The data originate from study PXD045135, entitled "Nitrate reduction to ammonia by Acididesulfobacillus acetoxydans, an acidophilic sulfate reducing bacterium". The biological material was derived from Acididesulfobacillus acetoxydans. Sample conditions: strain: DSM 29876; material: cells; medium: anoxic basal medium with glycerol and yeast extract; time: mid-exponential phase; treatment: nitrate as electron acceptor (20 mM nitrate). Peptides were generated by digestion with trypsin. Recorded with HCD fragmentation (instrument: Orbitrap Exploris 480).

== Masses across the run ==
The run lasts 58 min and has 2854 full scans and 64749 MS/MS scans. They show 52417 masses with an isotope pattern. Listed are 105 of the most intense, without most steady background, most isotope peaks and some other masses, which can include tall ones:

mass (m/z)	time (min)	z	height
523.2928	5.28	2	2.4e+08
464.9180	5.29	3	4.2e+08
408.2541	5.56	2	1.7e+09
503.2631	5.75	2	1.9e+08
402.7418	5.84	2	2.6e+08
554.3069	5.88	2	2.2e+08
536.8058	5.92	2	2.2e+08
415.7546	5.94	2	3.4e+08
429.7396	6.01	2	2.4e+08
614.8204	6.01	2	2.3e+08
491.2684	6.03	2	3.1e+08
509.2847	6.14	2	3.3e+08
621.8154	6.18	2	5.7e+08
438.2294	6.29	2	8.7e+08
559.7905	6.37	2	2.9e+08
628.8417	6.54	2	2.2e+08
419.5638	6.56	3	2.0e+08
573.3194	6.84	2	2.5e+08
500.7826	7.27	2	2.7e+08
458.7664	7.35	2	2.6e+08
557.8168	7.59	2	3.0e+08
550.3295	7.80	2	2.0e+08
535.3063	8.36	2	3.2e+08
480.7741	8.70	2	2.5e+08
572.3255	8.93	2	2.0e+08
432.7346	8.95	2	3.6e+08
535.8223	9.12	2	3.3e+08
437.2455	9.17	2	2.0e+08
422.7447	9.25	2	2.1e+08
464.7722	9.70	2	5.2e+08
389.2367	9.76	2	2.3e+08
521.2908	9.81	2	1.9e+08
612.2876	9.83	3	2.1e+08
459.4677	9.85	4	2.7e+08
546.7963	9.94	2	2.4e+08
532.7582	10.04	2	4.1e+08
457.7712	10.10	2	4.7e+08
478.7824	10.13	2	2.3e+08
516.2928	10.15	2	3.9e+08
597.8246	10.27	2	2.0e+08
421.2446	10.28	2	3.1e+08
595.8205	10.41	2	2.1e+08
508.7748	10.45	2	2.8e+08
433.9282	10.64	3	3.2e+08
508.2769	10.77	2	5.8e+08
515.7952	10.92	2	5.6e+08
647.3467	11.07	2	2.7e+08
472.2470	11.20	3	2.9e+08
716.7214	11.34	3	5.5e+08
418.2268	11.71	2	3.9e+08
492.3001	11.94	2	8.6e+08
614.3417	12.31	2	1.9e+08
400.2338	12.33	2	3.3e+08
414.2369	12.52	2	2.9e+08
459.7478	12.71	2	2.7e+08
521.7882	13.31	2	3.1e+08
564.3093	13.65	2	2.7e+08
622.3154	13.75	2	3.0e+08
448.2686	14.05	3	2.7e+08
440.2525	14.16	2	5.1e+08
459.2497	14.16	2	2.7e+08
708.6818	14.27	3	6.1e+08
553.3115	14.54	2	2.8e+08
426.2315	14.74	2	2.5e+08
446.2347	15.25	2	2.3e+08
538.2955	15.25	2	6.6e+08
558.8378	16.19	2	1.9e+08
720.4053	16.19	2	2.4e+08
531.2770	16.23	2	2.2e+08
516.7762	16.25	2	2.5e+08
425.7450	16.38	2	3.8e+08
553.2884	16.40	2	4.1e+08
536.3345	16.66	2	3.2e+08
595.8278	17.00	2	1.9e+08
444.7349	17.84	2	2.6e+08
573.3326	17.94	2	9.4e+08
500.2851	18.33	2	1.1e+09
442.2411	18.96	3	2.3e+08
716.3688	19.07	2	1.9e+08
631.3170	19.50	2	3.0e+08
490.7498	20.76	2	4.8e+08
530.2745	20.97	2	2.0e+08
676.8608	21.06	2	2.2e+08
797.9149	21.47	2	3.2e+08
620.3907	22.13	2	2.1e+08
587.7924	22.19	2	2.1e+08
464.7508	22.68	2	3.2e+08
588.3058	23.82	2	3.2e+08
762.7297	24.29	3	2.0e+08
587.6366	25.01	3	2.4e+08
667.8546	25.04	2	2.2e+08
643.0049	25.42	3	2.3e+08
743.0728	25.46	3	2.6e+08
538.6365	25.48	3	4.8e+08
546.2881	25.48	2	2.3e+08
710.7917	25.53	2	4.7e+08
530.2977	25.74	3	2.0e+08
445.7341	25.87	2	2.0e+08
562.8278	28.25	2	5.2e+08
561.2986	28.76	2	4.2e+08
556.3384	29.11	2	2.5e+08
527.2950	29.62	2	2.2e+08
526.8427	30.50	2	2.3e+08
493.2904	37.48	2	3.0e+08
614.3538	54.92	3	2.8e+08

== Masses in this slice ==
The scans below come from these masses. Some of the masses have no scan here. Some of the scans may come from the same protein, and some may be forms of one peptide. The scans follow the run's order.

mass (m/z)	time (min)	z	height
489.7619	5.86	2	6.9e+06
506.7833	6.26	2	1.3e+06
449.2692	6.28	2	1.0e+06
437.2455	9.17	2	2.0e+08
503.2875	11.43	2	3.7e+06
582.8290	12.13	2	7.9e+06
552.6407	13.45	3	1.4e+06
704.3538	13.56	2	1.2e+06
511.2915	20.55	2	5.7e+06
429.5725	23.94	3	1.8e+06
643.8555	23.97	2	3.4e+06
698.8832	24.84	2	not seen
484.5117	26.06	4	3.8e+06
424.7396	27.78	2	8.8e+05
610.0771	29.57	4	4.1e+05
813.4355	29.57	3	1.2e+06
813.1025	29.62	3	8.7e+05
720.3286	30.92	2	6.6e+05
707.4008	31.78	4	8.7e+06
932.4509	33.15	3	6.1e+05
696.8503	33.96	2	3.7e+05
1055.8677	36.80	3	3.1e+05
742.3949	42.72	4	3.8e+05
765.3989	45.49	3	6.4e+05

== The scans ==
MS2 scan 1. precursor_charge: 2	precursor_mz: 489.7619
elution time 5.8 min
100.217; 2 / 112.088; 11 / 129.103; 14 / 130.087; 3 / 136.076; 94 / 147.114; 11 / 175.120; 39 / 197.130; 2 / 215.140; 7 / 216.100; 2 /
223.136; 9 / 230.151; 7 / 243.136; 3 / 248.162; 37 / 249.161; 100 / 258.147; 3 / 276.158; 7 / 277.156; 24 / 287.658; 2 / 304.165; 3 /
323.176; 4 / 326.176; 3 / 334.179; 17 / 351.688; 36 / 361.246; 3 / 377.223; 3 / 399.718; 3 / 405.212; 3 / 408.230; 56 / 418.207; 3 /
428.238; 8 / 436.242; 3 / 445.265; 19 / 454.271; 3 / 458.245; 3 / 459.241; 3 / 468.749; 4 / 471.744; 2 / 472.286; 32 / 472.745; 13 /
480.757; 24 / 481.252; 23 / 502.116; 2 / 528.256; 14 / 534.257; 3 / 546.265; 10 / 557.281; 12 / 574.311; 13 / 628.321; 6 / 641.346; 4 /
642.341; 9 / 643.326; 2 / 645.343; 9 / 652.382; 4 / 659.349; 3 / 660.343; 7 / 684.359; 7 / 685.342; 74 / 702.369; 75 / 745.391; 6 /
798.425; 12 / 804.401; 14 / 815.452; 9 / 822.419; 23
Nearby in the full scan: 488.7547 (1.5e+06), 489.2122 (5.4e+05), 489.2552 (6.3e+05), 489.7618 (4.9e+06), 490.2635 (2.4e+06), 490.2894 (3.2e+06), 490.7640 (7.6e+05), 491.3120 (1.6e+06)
Suggested sequence: YLGAEGGRR
Estimated confidence: 99%
Could also be: n/a
Interpreted peaks:
175.120	y1 +R
445.265	y4 +GGR
223.136	y4^2+
574.311	y5 +E
287.658	y5^2+
645.343	y6 +A
323.176	y6^2+
702.369	y7 +G
351.688	y7^2+
815.452	y8 +L
408.230	y8^2+
277.156	b2 +YL
334.179	b3 +G
405.212	b4 +A
534.257	b5 +E
804.401	b8 +GGR
428.238	y4-17
557.281	y5-17
628.321	y6-17
684.359	y7-18
685.342	y7-17
798.425	y8-17
399.718	y8-17^2+
249.161	a2
377.223	a4
480.757	parent-18^2+
481.252	parent-17^2+
112.088	imm. R-17
136.076	imm. Y

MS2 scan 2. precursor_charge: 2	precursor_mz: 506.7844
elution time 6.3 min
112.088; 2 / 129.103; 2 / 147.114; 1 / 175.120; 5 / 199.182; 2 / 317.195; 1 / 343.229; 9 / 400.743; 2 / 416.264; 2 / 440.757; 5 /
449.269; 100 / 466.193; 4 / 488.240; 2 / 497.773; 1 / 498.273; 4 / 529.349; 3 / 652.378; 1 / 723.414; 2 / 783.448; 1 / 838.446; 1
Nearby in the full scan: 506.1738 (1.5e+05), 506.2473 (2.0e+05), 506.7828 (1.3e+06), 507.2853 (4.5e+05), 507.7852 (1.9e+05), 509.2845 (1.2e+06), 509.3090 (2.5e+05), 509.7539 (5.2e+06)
Suggested sequence: DPDRLVAAR
Estimated confidence: 99%
Could also be: n/a
Interpreted peaks:
175.120	y1 +R
317.195	y3 +AA
416.264	y4 +V
529.349	y5 +L
343.229	y6^2+ +R
400.743	y7^2+ +D
449.269	y8^2+ +P
838.446	b8
783.448	y7-17
440.757	y8-17^2+
497.773	parent-18^2+
498.273	parent-17^2+
652.378	internal PDRLVA
112.088	imm. R-17

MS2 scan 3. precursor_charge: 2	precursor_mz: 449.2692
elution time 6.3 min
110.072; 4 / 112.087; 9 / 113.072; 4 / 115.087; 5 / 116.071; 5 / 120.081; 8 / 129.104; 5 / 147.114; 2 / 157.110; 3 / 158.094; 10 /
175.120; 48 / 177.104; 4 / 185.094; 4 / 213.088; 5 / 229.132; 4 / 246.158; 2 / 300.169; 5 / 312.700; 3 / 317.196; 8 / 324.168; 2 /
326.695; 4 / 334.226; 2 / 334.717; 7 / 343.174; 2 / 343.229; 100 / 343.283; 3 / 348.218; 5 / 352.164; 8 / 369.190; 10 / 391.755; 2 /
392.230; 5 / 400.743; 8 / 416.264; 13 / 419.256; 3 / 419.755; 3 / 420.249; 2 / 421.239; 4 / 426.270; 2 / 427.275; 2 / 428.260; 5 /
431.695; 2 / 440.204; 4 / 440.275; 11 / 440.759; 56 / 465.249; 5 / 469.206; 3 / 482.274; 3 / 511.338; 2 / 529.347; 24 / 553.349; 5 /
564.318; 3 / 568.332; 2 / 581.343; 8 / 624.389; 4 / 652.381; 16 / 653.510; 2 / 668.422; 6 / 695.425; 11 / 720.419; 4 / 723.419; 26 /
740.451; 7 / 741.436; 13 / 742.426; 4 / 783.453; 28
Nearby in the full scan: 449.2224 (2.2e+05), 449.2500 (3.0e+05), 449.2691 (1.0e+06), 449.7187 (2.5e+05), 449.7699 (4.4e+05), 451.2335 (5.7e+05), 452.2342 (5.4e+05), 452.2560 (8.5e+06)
Compared with scan 2, the neutral mass is about 115.03 Da lighter. The two peak together, so the shorter may have broken off the longer in the ion source. Recurring here: scan 2's y1, y3, y4, y5, y6^2+ and y7^2+. Moved by the same mass: that scan's b8 to 723.419 (b7 here).
Suggested sequence: PDRLVAAR
Estimated confidence: 99%
Could also be: n/a
Interpreted peaks:
175.120	y1 +R
246.158	y2 +A
317.196	y3 +A
416.264	y4 +V
529.347	y5 +L
343.229	y6^2+ +R
400.743	y7^2+ +D
213.088	b2 +PD
369.190	b3 +R
482.274	b4 +L
581.343	b5 +V
652.381	b6 +A
326.695	b6^2+
723.419	b7 +A
157.110	y1-18
158.094	y1-17
229.132	y2-17
300.169	y3-17
668.422	y6-17
334.717	y6-17^2+
783.453	y7-17
392.230	y7-17^2+
352.164	b3-17
465.249	b4-17
564.318	b5-17
185.094	a2
553.349	a5
624.389	a6
695.425	a7
440.759	parent-17^2+
112.087	imm. R-17

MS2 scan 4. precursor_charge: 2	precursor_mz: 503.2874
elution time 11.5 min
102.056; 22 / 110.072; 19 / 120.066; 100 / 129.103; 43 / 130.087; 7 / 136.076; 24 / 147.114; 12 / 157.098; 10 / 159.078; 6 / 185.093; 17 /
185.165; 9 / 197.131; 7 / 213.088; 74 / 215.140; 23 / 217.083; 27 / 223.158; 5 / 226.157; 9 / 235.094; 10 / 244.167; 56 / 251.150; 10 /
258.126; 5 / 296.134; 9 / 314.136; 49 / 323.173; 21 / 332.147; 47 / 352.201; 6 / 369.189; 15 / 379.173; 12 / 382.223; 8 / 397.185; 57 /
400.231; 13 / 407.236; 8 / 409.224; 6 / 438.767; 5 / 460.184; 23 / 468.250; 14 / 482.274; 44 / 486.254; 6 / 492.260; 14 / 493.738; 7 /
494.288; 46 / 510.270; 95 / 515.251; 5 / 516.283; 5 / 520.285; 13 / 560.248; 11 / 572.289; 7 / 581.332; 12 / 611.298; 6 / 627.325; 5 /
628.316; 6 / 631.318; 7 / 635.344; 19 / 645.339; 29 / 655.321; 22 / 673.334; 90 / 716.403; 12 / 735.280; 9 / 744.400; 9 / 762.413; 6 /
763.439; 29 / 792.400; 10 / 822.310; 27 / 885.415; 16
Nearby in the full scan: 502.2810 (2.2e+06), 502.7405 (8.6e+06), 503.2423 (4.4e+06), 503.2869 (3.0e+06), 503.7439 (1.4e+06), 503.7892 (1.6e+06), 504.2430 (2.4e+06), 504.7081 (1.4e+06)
Suggested sequence: EIKDIYPK
Estimated confidence: 99%
Could also be: n/a
Interpreted peaks:
147.114	y1 +K
244.167	y2 +P
407.236	y3 +Y
635.344	y5 +DI
763.439	y6 +K
382.223	y6^2+
438.767	y7^2+ +I
486.254	b4
762.413	b6 +IY
129.103	y1-18
130.087	y1-17
226.157	y2-18
468.250	b4-18
581.332	b5-18
744.400	b6-18
102.056	a1
215.140	a2
494.288	parent-18^2+
136.076	imm. Y
Likely also present: TGTHIYPDT, 2+, precursor 502.74. Ions: y1 120.066, b2 159.078, y2 235.094, y3 332.147, b4 397.185, b5 510.270, b6 673.334, b8 885.415

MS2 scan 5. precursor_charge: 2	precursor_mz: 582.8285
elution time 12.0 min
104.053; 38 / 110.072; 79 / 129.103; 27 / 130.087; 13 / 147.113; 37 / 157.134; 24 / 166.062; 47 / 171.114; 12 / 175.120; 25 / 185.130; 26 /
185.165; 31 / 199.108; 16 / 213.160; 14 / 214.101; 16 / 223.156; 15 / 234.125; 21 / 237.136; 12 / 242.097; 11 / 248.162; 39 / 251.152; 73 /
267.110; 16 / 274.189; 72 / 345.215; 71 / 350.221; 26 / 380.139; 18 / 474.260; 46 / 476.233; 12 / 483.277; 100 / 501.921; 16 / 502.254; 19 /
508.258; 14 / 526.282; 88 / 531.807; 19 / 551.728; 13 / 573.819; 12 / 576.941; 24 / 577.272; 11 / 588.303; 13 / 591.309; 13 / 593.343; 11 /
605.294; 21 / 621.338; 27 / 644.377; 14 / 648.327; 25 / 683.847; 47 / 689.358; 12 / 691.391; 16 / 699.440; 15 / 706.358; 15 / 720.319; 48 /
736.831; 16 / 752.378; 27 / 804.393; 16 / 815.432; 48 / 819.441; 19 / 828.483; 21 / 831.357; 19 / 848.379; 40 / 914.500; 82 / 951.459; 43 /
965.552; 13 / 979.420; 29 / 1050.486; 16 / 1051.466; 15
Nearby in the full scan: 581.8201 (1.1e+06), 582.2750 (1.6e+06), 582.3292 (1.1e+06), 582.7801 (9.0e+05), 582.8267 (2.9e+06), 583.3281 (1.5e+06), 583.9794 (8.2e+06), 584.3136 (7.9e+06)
Suggested sequence: IHVNINPETK
Estimated confidence: 99%
Could also be: n/a
Interpreted peaks:
147.113	y1 +K
248.162	y2 +T
474.260	y4 +PE
588.303	y5 +N
815.432	y7 +NI
914.500	y8 +V
526.282	y9^2+ +H
251.152	b2 +IH
350.221	b3 +V
691.391	b6 +NIN
129.103	y1-18
130.087	y1-17
223.156	a2
573.819	parent-18^2+
110.072	imm. H
Likely also present: LAMQDSEDVR, 2+, precursor 582.27. Ions: y1 175.120, b2 185.130, y2 274.189, y5 605.294, y6 720.319, y7 848.379, y8 979.420

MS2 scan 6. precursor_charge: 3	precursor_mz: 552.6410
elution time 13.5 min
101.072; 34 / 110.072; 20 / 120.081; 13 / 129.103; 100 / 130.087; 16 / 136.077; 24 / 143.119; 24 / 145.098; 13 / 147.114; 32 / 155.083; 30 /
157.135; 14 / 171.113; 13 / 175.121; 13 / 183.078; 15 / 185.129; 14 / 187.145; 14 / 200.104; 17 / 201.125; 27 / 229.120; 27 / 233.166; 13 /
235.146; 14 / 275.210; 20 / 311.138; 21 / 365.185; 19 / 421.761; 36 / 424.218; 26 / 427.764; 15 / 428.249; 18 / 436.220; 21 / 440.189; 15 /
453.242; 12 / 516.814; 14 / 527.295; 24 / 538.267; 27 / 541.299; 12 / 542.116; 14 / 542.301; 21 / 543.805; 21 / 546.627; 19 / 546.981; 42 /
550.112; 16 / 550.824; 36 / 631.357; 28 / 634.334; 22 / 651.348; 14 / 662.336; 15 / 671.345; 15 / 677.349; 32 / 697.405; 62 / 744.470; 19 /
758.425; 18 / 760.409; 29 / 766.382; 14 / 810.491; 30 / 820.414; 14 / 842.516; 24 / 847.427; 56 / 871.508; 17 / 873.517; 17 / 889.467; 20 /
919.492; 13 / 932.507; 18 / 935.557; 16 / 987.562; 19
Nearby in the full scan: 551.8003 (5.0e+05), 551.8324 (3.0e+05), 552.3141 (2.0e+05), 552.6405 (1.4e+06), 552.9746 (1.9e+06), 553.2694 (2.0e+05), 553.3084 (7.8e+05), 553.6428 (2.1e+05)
Suggested sequence: QAQEVLDQQEVIKK
Estimated confidence: 90%
Could also be: n/a
Interpreted peaks:
147.114	y1 +K
275.210	y2 +K
744.470	y6
987.562	y8 +DQ
550.824	y9^2+ +L
200.104	b2 +QA
129.103	y1-18
130.087	y1-17
427.764	y7-18^2+
428.249	y7-17^2+
183.078	b2-17
311.138	b3-17
538.267	b5-18
651.348	b6-18
766.382	b7-18
101.072	a1

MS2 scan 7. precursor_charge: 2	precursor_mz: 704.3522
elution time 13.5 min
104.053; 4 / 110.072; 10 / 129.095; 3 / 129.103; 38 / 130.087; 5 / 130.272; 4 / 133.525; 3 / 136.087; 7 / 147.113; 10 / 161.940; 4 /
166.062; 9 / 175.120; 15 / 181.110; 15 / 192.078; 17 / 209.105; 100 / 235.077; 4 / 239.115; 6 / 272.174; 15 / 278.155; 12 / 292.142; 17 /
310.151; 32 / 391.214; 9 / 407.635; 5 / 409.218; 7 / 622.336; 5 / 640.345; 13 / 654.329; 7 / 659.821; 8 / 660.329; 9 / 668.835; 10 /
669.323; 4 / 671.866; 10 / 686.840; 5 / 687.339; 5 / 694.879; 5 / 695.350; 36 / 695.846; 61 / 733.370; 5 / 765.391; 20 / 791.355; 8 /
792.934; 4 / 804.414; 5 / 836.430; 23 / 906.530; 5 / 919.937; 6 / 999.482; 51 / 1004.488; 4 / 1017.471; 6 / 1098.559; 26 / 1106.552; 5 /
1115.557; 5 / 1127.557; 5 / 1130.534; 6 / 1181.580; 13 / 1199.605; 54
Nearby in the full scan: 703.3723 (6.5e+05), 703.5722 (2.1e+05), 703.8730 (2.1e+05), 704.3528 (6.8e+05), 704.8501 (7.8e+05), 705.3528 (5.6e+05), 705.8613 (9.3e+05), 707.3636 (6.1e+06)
Suggested sequence: AHTVYAGTSEIMK
Estimated confidence: 99%
Could also be: n/a
Interpreted peaks:
147.113	y1 +K
278.155	y2 +M
765.391	y7
836.430	y8 +A
999.482	y9 +Y
1098.559	y10 +V
1199.605	y11 +T
668.835	y12^2+ +H
209.105	b2 +AH
310.151	b3 +T
409.218	b4 +V
1017.471	b10
1130.534	b11 +I
129.103	y1-18
130.087	y1-17
1181.580	y11-18
659.821	y12-18^2+
660.329	y12-17^2+
292.142	b3-18
391.214	b4-18
181.110	a2
695.350	parent-18^2+
695.846	parent-17^2+
239.115	internal HT
104.053	imm. M
110.072	imm. H

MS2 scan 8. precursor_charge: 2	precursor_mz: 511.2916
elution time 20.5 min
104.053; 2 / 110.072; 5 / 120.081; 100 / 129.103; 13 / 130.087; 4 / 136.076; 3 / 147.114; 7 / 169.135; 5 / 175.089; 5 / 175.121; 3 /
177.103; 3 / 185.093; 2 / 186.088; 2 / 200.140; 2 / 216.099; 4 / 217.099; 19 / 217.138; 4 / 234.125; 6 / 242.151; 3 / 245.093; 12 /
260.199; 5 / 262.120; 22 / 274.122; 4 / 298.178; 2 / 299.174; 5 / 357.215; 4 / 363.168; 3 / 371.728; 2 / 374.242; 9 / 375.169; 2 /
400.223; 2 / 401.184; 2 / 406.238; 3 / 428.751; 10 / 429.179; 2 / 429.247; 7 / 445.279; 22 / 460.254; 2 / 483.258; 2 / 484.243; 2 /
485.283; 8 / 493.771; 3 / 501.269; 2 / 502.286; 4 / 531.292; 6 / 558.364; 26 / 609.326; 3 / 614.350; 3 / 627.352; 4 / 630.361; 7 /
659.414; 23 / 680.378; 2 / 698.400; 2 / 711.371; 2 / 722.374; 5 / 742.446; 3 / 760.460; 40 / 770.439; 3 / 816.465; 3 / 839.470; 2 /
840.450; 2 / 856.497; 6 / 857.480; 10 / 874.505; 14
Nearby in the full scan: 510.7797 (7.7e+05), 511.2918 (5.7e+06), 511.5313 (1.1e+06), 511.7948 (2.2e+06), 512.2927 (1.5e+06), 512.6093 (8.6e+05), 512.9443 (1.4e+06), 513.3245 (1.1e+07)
Suggested sequence: FNTTLANLK
Estimated confidence: 99%
Could also be: n/a
Interpreted peaks:
147.114	y1 +K
260.199	y2 +L
374.242	y3 +N
445.279	y4 +A
558.364	y5 +L
659.414	y6 +T
760.460	y7 +T
874.505	y8 +N
262.120	b2 +FN
363.168	b3 +T
129.103	y1-18
130.087	y1-17
357.215	y3-17
742.446	y7-18
371.728	y7-18^2+
856.497	y8-18
857.480	y8-17
428.751	y8-18^2+
429.247	y8-17^2+
245.093	b2-17
234.125	a2
502.286	parent-18^2+
186.088	internal AN
216.099	internal NT
299.174	internal LAN
400.223	internal TLAN
120.081	imm. F
Likely also present: GFSVVAGEVR, 2+, precursor 510.78. Ions: y1 175.121, y4 460.254, y5 531.292, y6 630.361, y8 816.465

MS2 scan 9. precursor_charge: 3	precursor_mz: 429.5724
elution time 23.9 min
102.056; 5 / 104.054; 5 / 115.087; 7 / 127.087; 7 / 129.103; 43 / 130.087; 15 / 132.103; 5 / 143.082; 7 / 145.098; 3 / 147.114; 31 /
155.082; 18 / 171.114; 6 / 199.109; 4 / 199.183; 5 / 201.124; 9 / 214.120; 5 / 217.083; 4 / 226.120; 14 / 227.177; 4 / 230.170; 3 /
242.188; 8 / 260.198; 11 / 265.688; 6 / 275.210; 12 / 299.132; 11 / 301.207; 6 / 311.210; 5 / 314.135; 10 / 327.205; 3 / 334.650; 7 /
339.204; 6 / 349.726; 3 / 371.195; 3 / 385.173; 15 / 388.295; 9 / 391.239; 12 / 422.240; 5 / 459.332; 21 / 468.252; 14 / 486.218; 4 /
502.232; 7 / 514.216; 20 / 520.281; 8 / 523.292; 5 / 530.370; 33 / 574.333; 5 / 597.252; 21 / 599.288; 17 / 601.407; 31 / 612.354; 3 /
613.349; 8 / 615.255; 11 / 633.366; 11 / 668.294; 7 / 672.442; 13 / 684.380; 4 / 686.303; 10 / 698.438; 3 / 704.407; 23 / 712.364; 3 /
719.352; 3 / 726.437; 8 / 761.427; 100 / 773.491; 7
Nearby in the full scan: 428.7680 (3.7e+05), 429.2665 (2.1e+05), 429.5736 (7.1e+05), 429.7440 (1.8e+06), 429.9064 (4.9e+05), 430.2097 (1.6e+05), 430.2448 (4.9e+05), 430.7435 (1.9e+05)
Suggested sequence: PTDAETAAAALKK
Estimated confidence: 99%
Could also be: n/a
Interpreted peaks:
147.114	y1 +K
275.210	y2 +K
388.295	y3 +L
459.332	y4 +A
230.170	y4^2+
530.370	y5 +A
265.688	y5^2+
601.407	y6 +A
301.207	y6^2+
672.442	y7 +A
773.491	y8 +T
199.109	b2 +PT
314.135	b3 +D
385.173	b4 +A
514.216	b5 +E
686.303	b7 +TA
129.103	y1-18
130.087	y1-17
597.252	b6-18
668.294	b7-18
171.114	a2
486.218	a5
214.120	internal AAA
327.205	internal AAAL
102.056	imm. E

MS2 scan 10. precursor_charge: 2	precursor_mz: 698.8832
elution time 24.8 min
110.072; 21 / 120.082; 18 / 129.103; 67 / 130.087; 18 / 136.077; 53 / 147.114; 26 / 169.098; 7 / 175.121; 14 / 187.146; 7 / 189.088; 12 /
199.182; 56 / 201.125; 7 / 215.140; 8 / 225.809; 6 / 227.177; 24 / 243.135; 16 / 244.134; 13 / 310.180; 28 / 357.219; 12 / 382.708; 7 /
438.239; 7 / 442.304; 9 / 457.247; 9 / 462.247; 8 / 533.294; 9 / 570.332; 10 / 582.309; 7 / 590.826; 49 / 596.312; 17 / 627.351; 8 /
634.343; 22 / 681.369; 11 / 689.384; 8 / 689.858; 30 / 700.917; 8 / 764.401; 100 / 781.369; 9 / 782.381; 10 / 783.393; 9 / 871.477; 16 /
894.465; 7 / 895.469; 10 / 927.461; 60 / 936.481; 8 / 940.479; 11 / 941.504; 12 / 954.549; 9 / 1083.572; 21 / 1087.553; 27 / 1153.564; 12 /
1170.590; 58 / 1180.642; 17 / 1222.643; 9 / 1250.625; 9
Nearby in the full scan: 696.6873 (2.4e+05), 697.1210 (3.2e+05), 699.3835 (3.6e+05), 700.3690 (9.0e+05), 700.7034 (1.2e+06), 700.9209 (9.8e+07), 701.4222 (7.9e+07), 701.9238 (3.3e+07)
Suggested sequence: ILSGVYPAGTFSGK
Estimated confidence: 90%
Could also be: n/a
Interpreted peaks:
147.114	y1 +K
438.239	y4 +FSG
596.312	y6 +GT
764.401	y8 +PA
382.708	y8^2+
927.461	y9 +Y
1170.590	y12 +SGV
227.177	b2 +IL
129.103	y1-18
130.087	y1-17
1153.564	y12-17
199.182	a2
169.098	internal PA
201.125	internal LS
244.134	internal SGV
357.219	internal LSGV
120.082	imm. F
136.077	imm. Y
Likely also present: ESPEIRDIFYK, 2+, precursor 698.86. Ions: y2 310.180, y3 457.247, y4 570.332, b8 940.479, y7 954.549, b9 1087.553, y9 1180.642, b10 1250.625

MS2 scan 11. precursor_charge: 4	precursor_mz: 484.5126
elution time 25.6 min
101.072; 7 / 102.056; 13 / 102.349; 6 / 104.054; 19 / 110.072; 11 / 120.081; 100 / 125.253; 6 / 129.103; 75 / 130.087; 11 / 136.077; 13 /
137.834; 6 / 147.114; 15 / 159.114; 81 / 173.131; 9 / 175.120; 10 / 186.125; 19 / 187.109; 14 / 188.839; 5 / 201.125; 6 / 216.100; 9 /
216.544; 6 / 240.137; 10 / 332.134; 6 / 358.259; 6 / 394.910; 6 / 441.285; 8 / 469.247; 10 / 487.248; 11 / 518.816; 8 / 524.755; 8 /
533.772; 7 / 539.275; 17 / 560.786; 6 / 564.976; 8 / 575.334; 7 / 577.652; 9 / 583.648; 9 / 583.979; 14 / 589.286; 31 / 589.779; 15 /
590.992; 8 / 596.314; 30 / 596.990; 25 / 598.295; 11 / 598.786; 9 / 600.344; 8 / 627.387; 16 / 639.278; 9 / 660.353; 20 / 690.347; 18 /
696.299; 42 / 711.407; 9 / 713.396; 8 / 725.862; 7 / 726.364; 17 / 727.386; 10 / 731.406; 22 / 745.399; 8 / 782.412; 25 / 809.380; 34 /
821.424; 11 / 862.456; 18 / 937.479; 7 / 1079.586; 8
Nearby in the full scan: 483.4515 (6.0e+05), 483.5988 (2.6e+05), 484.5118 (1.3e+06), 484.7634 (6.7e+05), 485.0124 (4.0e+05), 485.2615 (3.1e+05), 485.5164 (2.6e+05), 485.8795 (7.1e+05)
Suggested sequence: SVGKLAALEEKLGDDYAR
Estimated confidence: 99%
Could also be: n/a
Interpreted peaks:
175.120	y1 +R
639.278	y5
696.299	y6 +G
809.380	y7 +L
937.479	y8 +K
469.247	y8^2+
533.772	y9^2+ +E
598.295	y10^2+ +E
690.347	y12^2+ +AL
725.862	y13^2+ +A
782.412	y14^2+ +L
583.648	y16^3+ +GK
187.109	b2 +SV
627.387	b7
524.755	y9-18^2+
589.286	y10-18^2+
589.779	y10-17^2+
159.114	a2
102.056	imm. E
136.077	imm. Y
583.979	y16^3+ 13C

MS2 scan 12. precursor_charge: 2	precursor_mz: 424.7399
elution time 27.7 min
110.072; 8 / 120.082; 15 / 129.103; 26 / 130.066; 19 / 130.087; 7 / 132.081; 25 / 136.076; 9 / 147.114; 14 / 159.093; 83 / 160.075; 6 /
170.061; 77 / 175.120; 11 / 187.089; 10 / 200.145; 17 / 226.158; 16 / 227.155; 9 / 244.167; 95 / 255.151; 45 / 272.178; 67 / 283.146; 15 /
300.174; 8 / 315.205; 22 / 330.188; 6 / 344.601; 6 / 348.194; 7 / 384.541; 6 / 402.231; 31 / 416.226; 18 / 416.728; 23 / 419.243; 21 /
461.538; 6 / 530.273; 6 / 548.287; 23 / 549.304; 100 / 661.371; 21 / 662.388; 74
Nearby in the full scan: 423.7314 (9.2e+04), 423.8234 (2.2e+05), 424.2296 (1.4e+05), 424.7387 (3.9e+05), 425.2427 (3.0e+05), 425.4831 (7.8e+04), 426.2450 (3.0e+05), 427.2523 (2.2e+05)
Suggested sequence: WLFSAPK
Estimated confidence: 99%
Could also be: n/a
Interpreted peaks:
147.114	y1 +K
244.167	y2 +P
315.205	y3 +A
402.231	y4 +S
549.304	y5 +F
662.388	y6 +L
300.174	b2 +WL
129.103	y1-18
130.087	y1-17
226.158	y2-18
272.178	a2
419.243	a3
416.226	parent-17^2+
348.194	internal LFS
120.082	imm. F
159.093	imm. W

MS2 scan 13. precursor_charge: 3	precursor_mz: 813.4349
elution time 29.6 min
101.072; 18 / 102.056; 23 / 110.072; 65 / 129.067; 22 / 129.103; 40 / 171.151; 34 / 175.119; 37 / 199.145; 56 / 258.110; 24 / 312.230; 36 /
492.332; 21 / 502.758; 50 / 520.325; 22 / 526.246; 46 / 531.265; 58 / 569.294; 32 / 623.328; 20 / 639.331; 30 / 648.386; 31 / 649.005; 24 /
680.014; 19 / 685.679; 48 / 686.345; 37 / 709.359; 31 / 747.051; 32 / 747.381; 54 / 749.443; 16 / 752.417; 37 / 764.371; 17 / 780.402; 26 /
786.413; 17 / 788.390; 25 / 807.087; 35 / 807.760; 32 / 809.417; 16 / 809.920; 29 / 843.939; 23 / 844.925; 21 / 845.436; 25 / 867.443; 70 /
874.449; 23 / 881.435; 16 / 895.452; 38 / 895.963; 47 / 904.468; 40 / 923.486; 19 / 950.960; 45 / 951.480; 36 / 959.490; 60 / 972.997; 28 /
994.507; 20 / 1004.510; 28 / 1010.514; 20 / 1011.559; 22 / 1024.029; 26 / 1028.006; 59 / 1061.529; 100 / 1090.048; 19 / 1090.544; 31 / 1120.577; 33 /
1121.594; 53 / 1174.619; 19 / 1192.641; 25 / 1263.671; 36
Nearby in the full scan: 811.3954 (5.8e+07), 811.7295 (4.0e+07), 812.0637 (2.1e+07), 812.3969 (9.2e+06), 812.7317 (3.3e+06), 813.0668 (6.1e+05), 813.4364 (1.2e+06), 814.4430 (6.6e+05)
Suggested sequence: VVLAHQTLTGGDAIGHDILGMYR at M+1
Estimated confidence: 99%
Could also be: n/a
Interpreted peaks:
175.119	y1 +R
526.246	y4 +GMY
639.331	y5 +L
752.417	y6 +I
867.443	y7 +D
1004.510	y8 +H
502.758	y8^2+
1061.529	y9 +G
531.265	y9^2+
1174.619	y10 +I
623.328	y11^2+ +A
709.359	y13^2+ +GD
788.390	y15^2+ +TG
844.925	y16^2+ +L
895.452	y17^2+ +T
959.490	y18^2+ +Q
1028.006	y19^2+ +H
747.051	y21^3+ +LA
199.145	b2 +VV
312.230	b3 +L
520.325	b5 +AH
648.386	b6 +Q
749.443	b7 +T
1192.641	b12
1263.671	b13 +A
950.960	y18-17^2+
171.151	a2
492.332	a5
807.087	parent-18^3+
101.072	imm. Q
110.072	imm. H
747.381	y21^3+ 13C

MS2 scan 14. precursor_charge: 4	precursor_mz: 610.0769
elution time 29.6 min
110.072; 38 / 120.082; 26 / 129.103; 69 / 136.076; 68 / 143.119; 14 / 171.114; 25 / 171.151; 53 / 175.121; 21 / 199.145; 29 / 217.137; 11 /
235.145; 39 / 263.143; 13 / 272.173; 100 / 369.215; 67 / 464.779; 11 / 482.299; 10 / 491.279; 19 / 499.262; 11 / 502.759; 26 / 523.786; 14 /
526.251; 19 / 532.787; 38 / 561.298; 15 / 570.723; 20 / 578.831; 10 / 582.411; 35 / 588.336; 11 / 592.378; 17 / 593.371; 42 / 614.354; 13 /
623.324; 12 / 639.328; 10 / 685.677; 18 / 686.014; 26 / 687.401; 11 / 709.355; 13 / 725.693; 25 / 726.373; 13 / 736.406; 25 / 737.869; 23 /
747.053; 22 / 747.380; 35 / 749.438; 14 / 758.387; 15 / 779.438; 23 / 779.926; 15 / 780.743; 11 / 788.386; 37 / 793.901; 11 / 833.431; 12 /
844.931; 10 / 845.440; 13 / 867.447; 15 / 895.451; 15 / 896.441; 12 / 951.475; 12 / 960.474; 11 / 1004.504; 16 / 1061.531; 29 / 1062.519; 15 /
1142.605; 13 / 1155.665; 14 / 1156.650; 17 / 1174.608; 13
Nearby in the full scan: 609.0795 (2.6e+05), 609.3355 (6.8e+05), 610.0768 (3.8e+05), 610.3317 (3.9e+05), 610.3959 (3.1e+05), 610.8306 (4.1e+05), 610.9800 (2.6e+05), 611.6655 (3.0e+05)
Suggested sequence: VVLAHQTLTGGDAIGHDILGMYR
Estimated confidence: 99%
Could also be: n/a
Interpreted peaks:
175.121	y1 +R
526.251	y4 +GMY
639.328	y5 +L
867.447	y7 +DI
1004.504	y8 +H
502.759	y8^2+
1061.531	y9 +G
1174.608	y10 +I
623.324	y11^2+ +A
709.355	y13^2+ +GD
737.869	y14^2+ +G
788.386	y15^2+ +T
844.931	y16^2+ +L
895.451	y17^2+ +T
685.677	y19^3+ +HQ
747.053	y21^3+ +LA
199.145	b2 +VV
749.438	b7
171.151	a2
110.072	imm. H
136.076	imm. Y
686.014	y19^3+ 13C
845.440	y16^2+ 13C

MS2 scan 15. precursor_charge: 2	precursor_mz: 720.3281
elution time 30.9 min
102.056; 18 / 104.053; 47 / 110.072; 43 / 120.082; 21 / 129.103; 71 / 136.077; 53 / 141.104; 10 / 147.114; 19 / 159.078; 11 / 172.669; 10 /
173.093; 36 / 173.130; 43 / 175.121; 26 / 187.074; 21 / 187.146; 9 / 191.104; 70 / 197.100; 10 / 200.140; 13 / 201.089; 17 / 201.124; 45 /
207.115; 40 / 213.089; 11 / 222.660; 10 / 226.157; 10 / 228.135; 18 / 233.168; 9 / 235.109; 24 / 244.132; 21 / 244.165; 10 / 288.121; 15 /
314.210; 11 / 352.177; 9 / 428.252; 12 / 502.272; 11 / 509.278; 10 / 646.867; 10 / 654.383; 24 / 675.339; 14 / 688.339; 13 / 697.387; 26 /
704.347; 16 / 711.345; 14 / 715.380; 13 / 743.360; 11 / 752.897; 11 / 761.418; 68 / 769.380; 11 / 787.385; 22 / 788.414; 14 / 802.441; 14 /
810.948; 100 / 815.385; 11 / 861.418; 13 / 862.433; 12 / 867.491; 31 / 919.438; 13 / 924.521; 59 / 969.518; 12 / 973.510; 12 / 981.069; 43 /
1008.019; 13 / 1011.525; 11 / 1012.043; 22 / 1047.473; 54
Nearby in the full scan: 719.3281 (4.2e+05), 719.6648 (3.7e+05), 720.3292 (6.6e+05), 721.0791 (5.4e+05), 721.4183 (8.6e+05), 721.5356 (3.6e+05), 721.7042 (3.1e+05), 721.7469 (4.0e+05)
Suggested sequence: DATEEKIMEMATA
Estimated confidence: 90%
Could also be: n/a
Interpreted peaks:
191.104	y2 +TA
187.074	b2 +DA
288.121	b3 +T
787.385	b7
1047.473	b9 +ME
173.093	y2-18
244.132	y3-18
769.380	b7-18
159.078	a2
502.272	internal EKIM
102.056	imm. E
104.053	imm. M

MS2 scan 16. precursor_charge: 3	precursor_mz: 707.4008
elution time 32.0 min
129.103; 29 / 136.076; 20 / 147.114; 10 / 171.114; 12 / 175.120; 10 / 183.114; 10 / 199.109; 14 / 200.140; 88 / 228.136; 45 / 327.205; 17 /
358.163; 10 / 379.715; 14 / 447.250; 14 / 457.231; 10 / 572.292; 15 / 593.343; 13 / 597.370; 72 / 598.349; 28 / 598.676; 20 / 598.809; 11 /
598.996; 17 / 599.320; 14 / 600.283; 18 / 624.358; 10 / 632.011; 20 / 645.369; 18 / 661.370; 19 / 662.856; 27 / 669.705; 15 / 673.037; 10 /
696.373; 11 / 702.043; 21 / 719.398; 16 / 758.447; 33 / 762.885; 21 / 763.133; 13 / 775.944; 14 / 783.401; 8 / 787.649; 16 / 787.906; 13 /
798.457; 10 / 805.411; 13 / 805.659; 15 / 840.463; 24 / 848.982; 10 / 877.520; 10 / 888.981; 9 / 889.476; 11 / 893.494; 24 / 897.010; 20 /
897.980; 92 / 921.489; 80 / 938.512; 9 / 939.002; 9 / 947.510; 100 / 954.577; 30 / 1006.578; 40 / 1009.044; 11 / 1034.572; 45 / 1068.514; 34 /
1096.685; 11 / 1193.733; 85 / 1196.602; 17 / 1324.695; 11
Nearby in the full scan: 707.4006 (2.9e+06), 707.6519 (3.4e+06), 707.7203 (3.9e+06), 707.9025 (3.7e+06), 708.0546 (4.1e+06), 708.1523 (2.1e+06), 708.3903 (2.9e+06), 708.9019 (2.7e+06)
Suggested sequence: HGTLALITEETPVIGLATQR
Estimated confidence: 90%
Could also be: n/a
Interpreted peaks:
175.120	y1 +R
645.369	y6
758.447	y7 +I
954.577	y9 +PV
593.343	b6
Likely also present: NLVDELIKKGEEEHQALR, 3+, precursor 707.72. Ions: b2 228.136, b3 327.205, y5 624.358, y9 1068.514, y10 1196.602, y11 1324.695

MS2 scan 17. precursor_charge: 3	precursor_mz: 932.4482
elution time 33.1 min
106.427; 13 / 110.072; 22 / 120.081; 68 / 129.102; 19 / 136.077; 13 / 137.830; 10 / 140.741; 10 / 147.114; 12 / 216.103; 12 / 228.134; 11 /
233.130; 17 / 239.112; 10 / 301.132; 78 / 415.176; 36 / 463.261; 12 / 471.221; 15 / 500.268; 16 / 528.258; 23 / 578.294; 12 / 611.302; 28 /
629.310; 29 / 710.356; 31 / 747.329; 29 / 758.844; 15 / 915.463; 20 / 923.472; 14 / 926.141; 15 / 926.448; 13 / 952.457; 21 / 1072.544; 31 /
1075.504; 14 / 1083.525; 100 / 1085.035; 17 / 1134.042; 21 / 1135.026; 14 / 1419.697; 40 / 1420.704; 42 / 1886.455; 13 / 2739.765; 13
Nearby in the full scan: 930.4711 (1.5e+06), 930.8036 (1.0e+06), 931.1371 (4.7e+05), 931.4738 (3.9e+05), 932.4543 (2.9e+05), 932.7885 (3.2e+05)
Suggested sequence: YHNITPPEFFEPYSPLHFDQTSK at M+1
Estimated confidence: 90%
Could also be: n/a
Interpreted peaks:
147.114	y1 +K
463.261	y4 +QTS
1072.544	y9
1419.697	y12 +PYS
710.356	y12^2+
1083.525	y18^2+
1134.042	y19^2+ +T
301.132	b2 +YH
415.176	b3 +N
528.258	b4 +I
629.310	b5 +T
952.457	b8 +PPE
129.102	y1-18
611.302	b5-18
500.268	a4
926.448	parent-17^3+
228.134	internal NI
110.072	imm. H
120.081	imm. F
136.077	imm. Y
1420.704	y12 13C

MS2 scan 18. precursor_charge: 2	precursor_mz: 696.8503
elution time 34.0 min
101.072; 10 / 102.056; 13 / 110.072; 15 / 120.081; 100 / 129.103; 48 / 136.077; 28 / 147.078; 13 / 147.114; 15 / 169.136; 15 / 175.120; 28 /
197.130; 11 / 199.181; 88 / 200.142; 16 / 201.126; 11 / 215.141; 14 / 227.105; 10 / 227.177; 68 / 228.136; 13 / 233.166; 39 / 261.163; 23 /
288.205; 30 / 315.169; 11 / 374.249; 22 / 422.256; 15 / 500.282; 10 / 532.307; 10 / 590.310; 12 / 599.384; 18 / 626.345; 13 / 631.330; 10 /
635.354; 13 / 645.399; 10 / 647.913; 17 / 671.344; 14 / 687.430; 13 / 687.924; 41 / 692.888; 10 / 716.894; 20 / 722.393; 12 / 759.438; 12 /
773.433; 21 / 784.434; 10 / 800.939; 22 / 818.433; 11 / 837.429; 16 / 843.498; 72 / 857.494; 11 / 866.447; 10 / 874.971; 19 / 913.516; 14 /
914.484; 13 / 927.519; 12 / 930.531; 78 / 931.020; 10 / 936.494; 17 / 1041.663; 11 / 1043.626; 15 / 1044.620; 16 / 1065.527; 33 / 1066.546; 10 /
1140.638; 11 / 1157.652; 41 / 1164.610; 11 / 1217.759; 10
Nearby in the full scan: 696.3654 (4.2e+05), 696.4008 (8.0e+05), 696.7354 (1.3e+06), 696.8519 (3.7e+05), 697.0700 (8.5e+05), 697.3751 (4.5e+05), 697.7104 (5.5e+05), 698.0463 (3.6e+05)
Suggested sequence: MPVEVDIASEFR
Estimated confidence: 99%
Could also be: n/a
Interpreted peaks:
175.120	y1 +R
722.393	y6
936.494	y8 +VD
1065.527	y9 +E
1164.610	y10 +V
631.330	y11^2+ +P
837.429	b8-18
102.056	imm. E
120.081	imm. F
Likely also present: LLFLTDGGINISPTLEQKK, 3+, precursor 696.40. Ions: y1 147.114, b2 227.177, b3 374.249, y5 645.399, y7 843.498, y8 930.531, y9 1043.626

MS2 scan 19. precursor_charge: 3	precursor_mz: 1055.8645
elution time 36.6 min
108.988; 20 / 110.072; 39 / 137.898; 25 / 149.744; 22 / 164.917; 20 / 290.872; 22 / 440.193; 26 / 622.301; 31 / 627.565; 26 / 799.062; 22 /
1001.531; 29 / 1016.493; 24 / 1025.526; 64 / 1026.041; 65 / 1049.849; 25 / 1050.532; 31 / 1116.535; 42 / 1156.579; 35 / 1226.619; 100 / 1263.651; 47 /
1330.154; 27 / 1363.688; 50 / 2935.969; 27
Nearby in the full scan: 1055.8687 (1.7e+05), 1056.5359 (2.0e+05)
Suggested sequence: SASGHSITLFDPLFVTEHPLSGSGYGYAVR
Estimated confidence: 60%
Could also be: n/a
Interpreted peaks:
1016.493	y10
1226.619	y12 +PL
1363.688	y13 +H
1025.526	y19^2+
1156.579	y21^2+ +FD
1263.651	y23^2+ +TL
440.193	b5
1001.531	b10
1116.535	b11 +D
622.301	b7-18
1049.849	parent-18^3+
110.072	imm. H

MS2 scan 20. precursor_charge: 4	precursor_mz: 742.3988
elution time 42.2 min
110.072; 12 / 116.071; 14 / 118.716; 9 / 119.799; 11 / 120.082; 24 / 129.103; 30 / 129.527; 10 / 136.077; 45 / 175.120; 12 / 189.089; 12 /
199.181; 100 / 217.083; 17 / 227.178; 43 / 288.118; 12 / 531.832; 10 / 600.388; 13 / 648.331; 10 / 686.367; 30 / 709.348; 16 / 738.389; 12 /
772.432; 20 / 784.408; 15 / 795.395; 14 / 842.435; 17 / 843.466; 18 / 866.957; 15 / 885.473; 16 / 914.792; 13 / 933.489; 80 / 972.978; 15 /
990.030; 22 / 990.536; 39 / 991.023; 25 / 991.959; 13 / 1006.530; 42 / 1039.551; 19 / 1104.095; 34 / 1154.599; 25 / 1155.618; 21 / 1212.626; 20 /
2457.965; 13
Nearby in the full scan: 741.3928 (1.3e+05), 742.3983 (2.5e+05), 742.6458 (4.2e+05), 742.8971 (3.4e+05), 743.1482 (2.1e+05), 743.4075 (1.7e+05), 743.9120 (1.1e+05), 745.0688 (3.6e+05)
Suggested sequence: LISETDTEVLPHLVEHFYAGDLAAAVR
Estimated confidence: 90%
Could also be: n/a
Interpreted peaks:
175.120	y1 +R
600.388	y6
772.432	y8 +GD
843.466	y9 +A
1006.530	y10 +Y
933.489	y17^2+
990.030	y18^2+ +L
1039.551	y19^2+ +V
1104.095	y20^2+ +E
1154.599	y21^2+ +T
227.178	b2 +LI
199.181	a2
189.089	internal SE-28
217.083	internal SE
110.072	imm. H
120.082	imm. F
136.077	imm. Y
990.536	y18^2+ 13C

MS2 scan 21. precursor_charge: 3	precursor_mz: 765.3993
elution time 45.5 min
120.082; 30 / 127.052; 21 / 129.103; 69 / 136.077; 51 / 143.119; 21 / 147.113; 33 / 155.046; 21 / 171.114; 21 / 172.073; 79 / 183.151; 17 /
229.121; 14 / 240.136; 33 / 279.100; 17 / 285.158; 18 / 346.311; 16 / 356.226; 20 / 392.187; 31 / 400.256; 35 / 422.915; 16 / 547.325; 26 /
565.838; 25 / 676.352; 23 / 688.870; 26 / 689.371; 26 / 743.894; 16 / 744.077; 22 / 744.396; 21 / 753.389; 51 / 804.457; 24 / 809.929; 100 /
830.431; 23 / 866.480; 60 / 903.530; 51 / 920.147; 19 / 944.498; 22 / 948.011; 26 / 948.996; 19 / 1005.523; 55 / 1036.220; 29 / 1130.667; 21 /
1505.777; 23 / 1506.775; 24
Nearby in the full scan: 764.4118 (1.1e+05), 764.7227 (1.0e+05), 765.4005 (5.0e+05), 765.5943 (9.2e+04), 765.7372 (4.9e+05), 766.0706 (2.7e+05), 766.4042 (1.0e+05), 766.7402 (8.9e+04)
Suggested sequence: GNIDYILEMDNIVKEFPGVK
Estimated confidence: 99%
Could also be: n/a
Interpreted peaks:
147.113	y1 +K
400.256	y4 +PGV
547.325	y5 +F
804.457	y7 +KE
903.530	y8 +V
1130.667	y10 +NI
565.838	y10^2+
688.870	y12^2+ +MD
1505.777	y13 +E
753.389	y13^2+
809.929	y14^2+ +L
866.480	y15^2+ +I
948.011	y16^2+ +Y
1005.523	y17^2+ +D
172.073	b2 +GN
285.158	b3 +I
129.103	y1-18
744.396	y13-18^2+
155.046	b2-17
229.121	internal ID
279.100	internal DY
120.082	imm. F
136.077	imm. Y
689.371	y12^2+ 13C
1506.775	y13 13C

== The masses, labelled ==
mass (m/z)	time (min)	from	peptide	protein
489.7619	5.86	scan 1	YLGAEGGRR	murB
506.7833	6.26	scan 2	DPDRLVAAR	glmS
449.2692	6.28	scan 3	PDRLVAAR	glmS
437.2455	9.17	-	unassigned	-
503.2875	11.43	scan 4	EIKDIYPK	ABC transporter (A0A8S0WED2)
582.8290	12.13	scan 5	IHVNINPETK	ABC transporter (A0A8S0WED2)
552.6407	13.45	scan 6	QAQEVLDQQEVIKK	glmS
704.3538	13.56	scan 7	AHTVYAGTSEIMK	Acyl-CoA dehydrogenase/oxidase C-terminal (A0A8S0WFR7)
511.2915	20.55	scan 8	FNTTLANLK	ABC transporter (A0A8S0WED2)
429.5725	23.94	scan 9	PTDAETAAAALKK	rpsT
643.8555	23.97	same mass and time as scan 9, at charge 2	PTDAETAAAALKK	rpsT
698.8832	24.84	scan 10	ILSGVYPAGTFSGK	ABC transporter (A0A8S0WED2)
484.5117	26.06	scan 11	SVGKLAALEEKLGDDYAR	glmS
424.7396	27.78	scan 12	WLFSAPK	ABC transporter (A0A8S0WED2)
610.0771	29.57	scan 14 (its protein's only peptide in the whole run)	VVLAHQTLTGGDAIGHDILGMYR	Glycosyl transferase, family 1 (A0A8S0X2X4) (rests on one peptide)
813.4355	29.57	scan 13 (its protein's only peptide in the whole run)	VVLAHQTLTGGDAIGHDILGMYR at M+1	Glycosyl transferase, family 1 (A0A8S0X2X4) (rests on one peptide)
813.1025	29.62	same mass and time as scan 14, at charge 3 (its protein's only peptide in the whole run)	VVLAHQTLTGGDAIGHDILGMYR	Glycosyl transferase, family 1 (A0A8S0X2X4) (rests on one peptide)
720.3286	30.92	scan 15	DATEEKIMEMATA	ABC transporter (A0A8S0WED2)
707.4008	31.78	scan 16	HGTLALITEETPVIGLATQR	glmS
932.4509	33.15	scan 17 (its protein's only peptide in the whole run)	YHNITPPEFFEPYSPLHFDQTSK at M+1	Glycosyl transferase, family 1 (A0A8S0X2X4) (rests on one peptide)
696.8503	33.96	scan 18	MPVEVDIASEFR	glmS
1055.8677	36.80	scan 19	SASGHSITLFDPLFVTEHPLSGSGYGYAVR (uncertain)	surE, if the peptide is right
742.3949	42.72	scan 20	LISETDTEVLPHLVEHFYAGDLAAAVR	glmS
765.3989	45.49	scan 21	GNIDYILEMDNIVKEFPGVK	ABC transporter (A0A8S0WED2)

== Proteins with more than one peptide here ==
- Scans 2, 3, 6, 11, 16, 18 and 20: 7 peptides of Glutamine--fructose-6-phosphate aminotransferase [isomerizing] (glmS, A0A8S0VW29). These scans cover residues 48-65, 121-147, 166-174, 320-331, 443-456 and 504-523 of its 608 residues.
- Scans 4, 5, 8, 10, 12, 15 and 21: 7 peptides of ABC transporter (DEACI_0418, A0A8S0WED2). These scans cover residues 2-21, 52-65, 133-142, 247-254, 365-373, 424-430 and 496-508 of its 508 residues.
- Scans 13, 14 and 17: 2 peptides of Glycosyl transferase, family 1 (DEACI_0196, A0A8S0X2X4). These scans cover residues 7-29 and 96-118 of its 373 residues.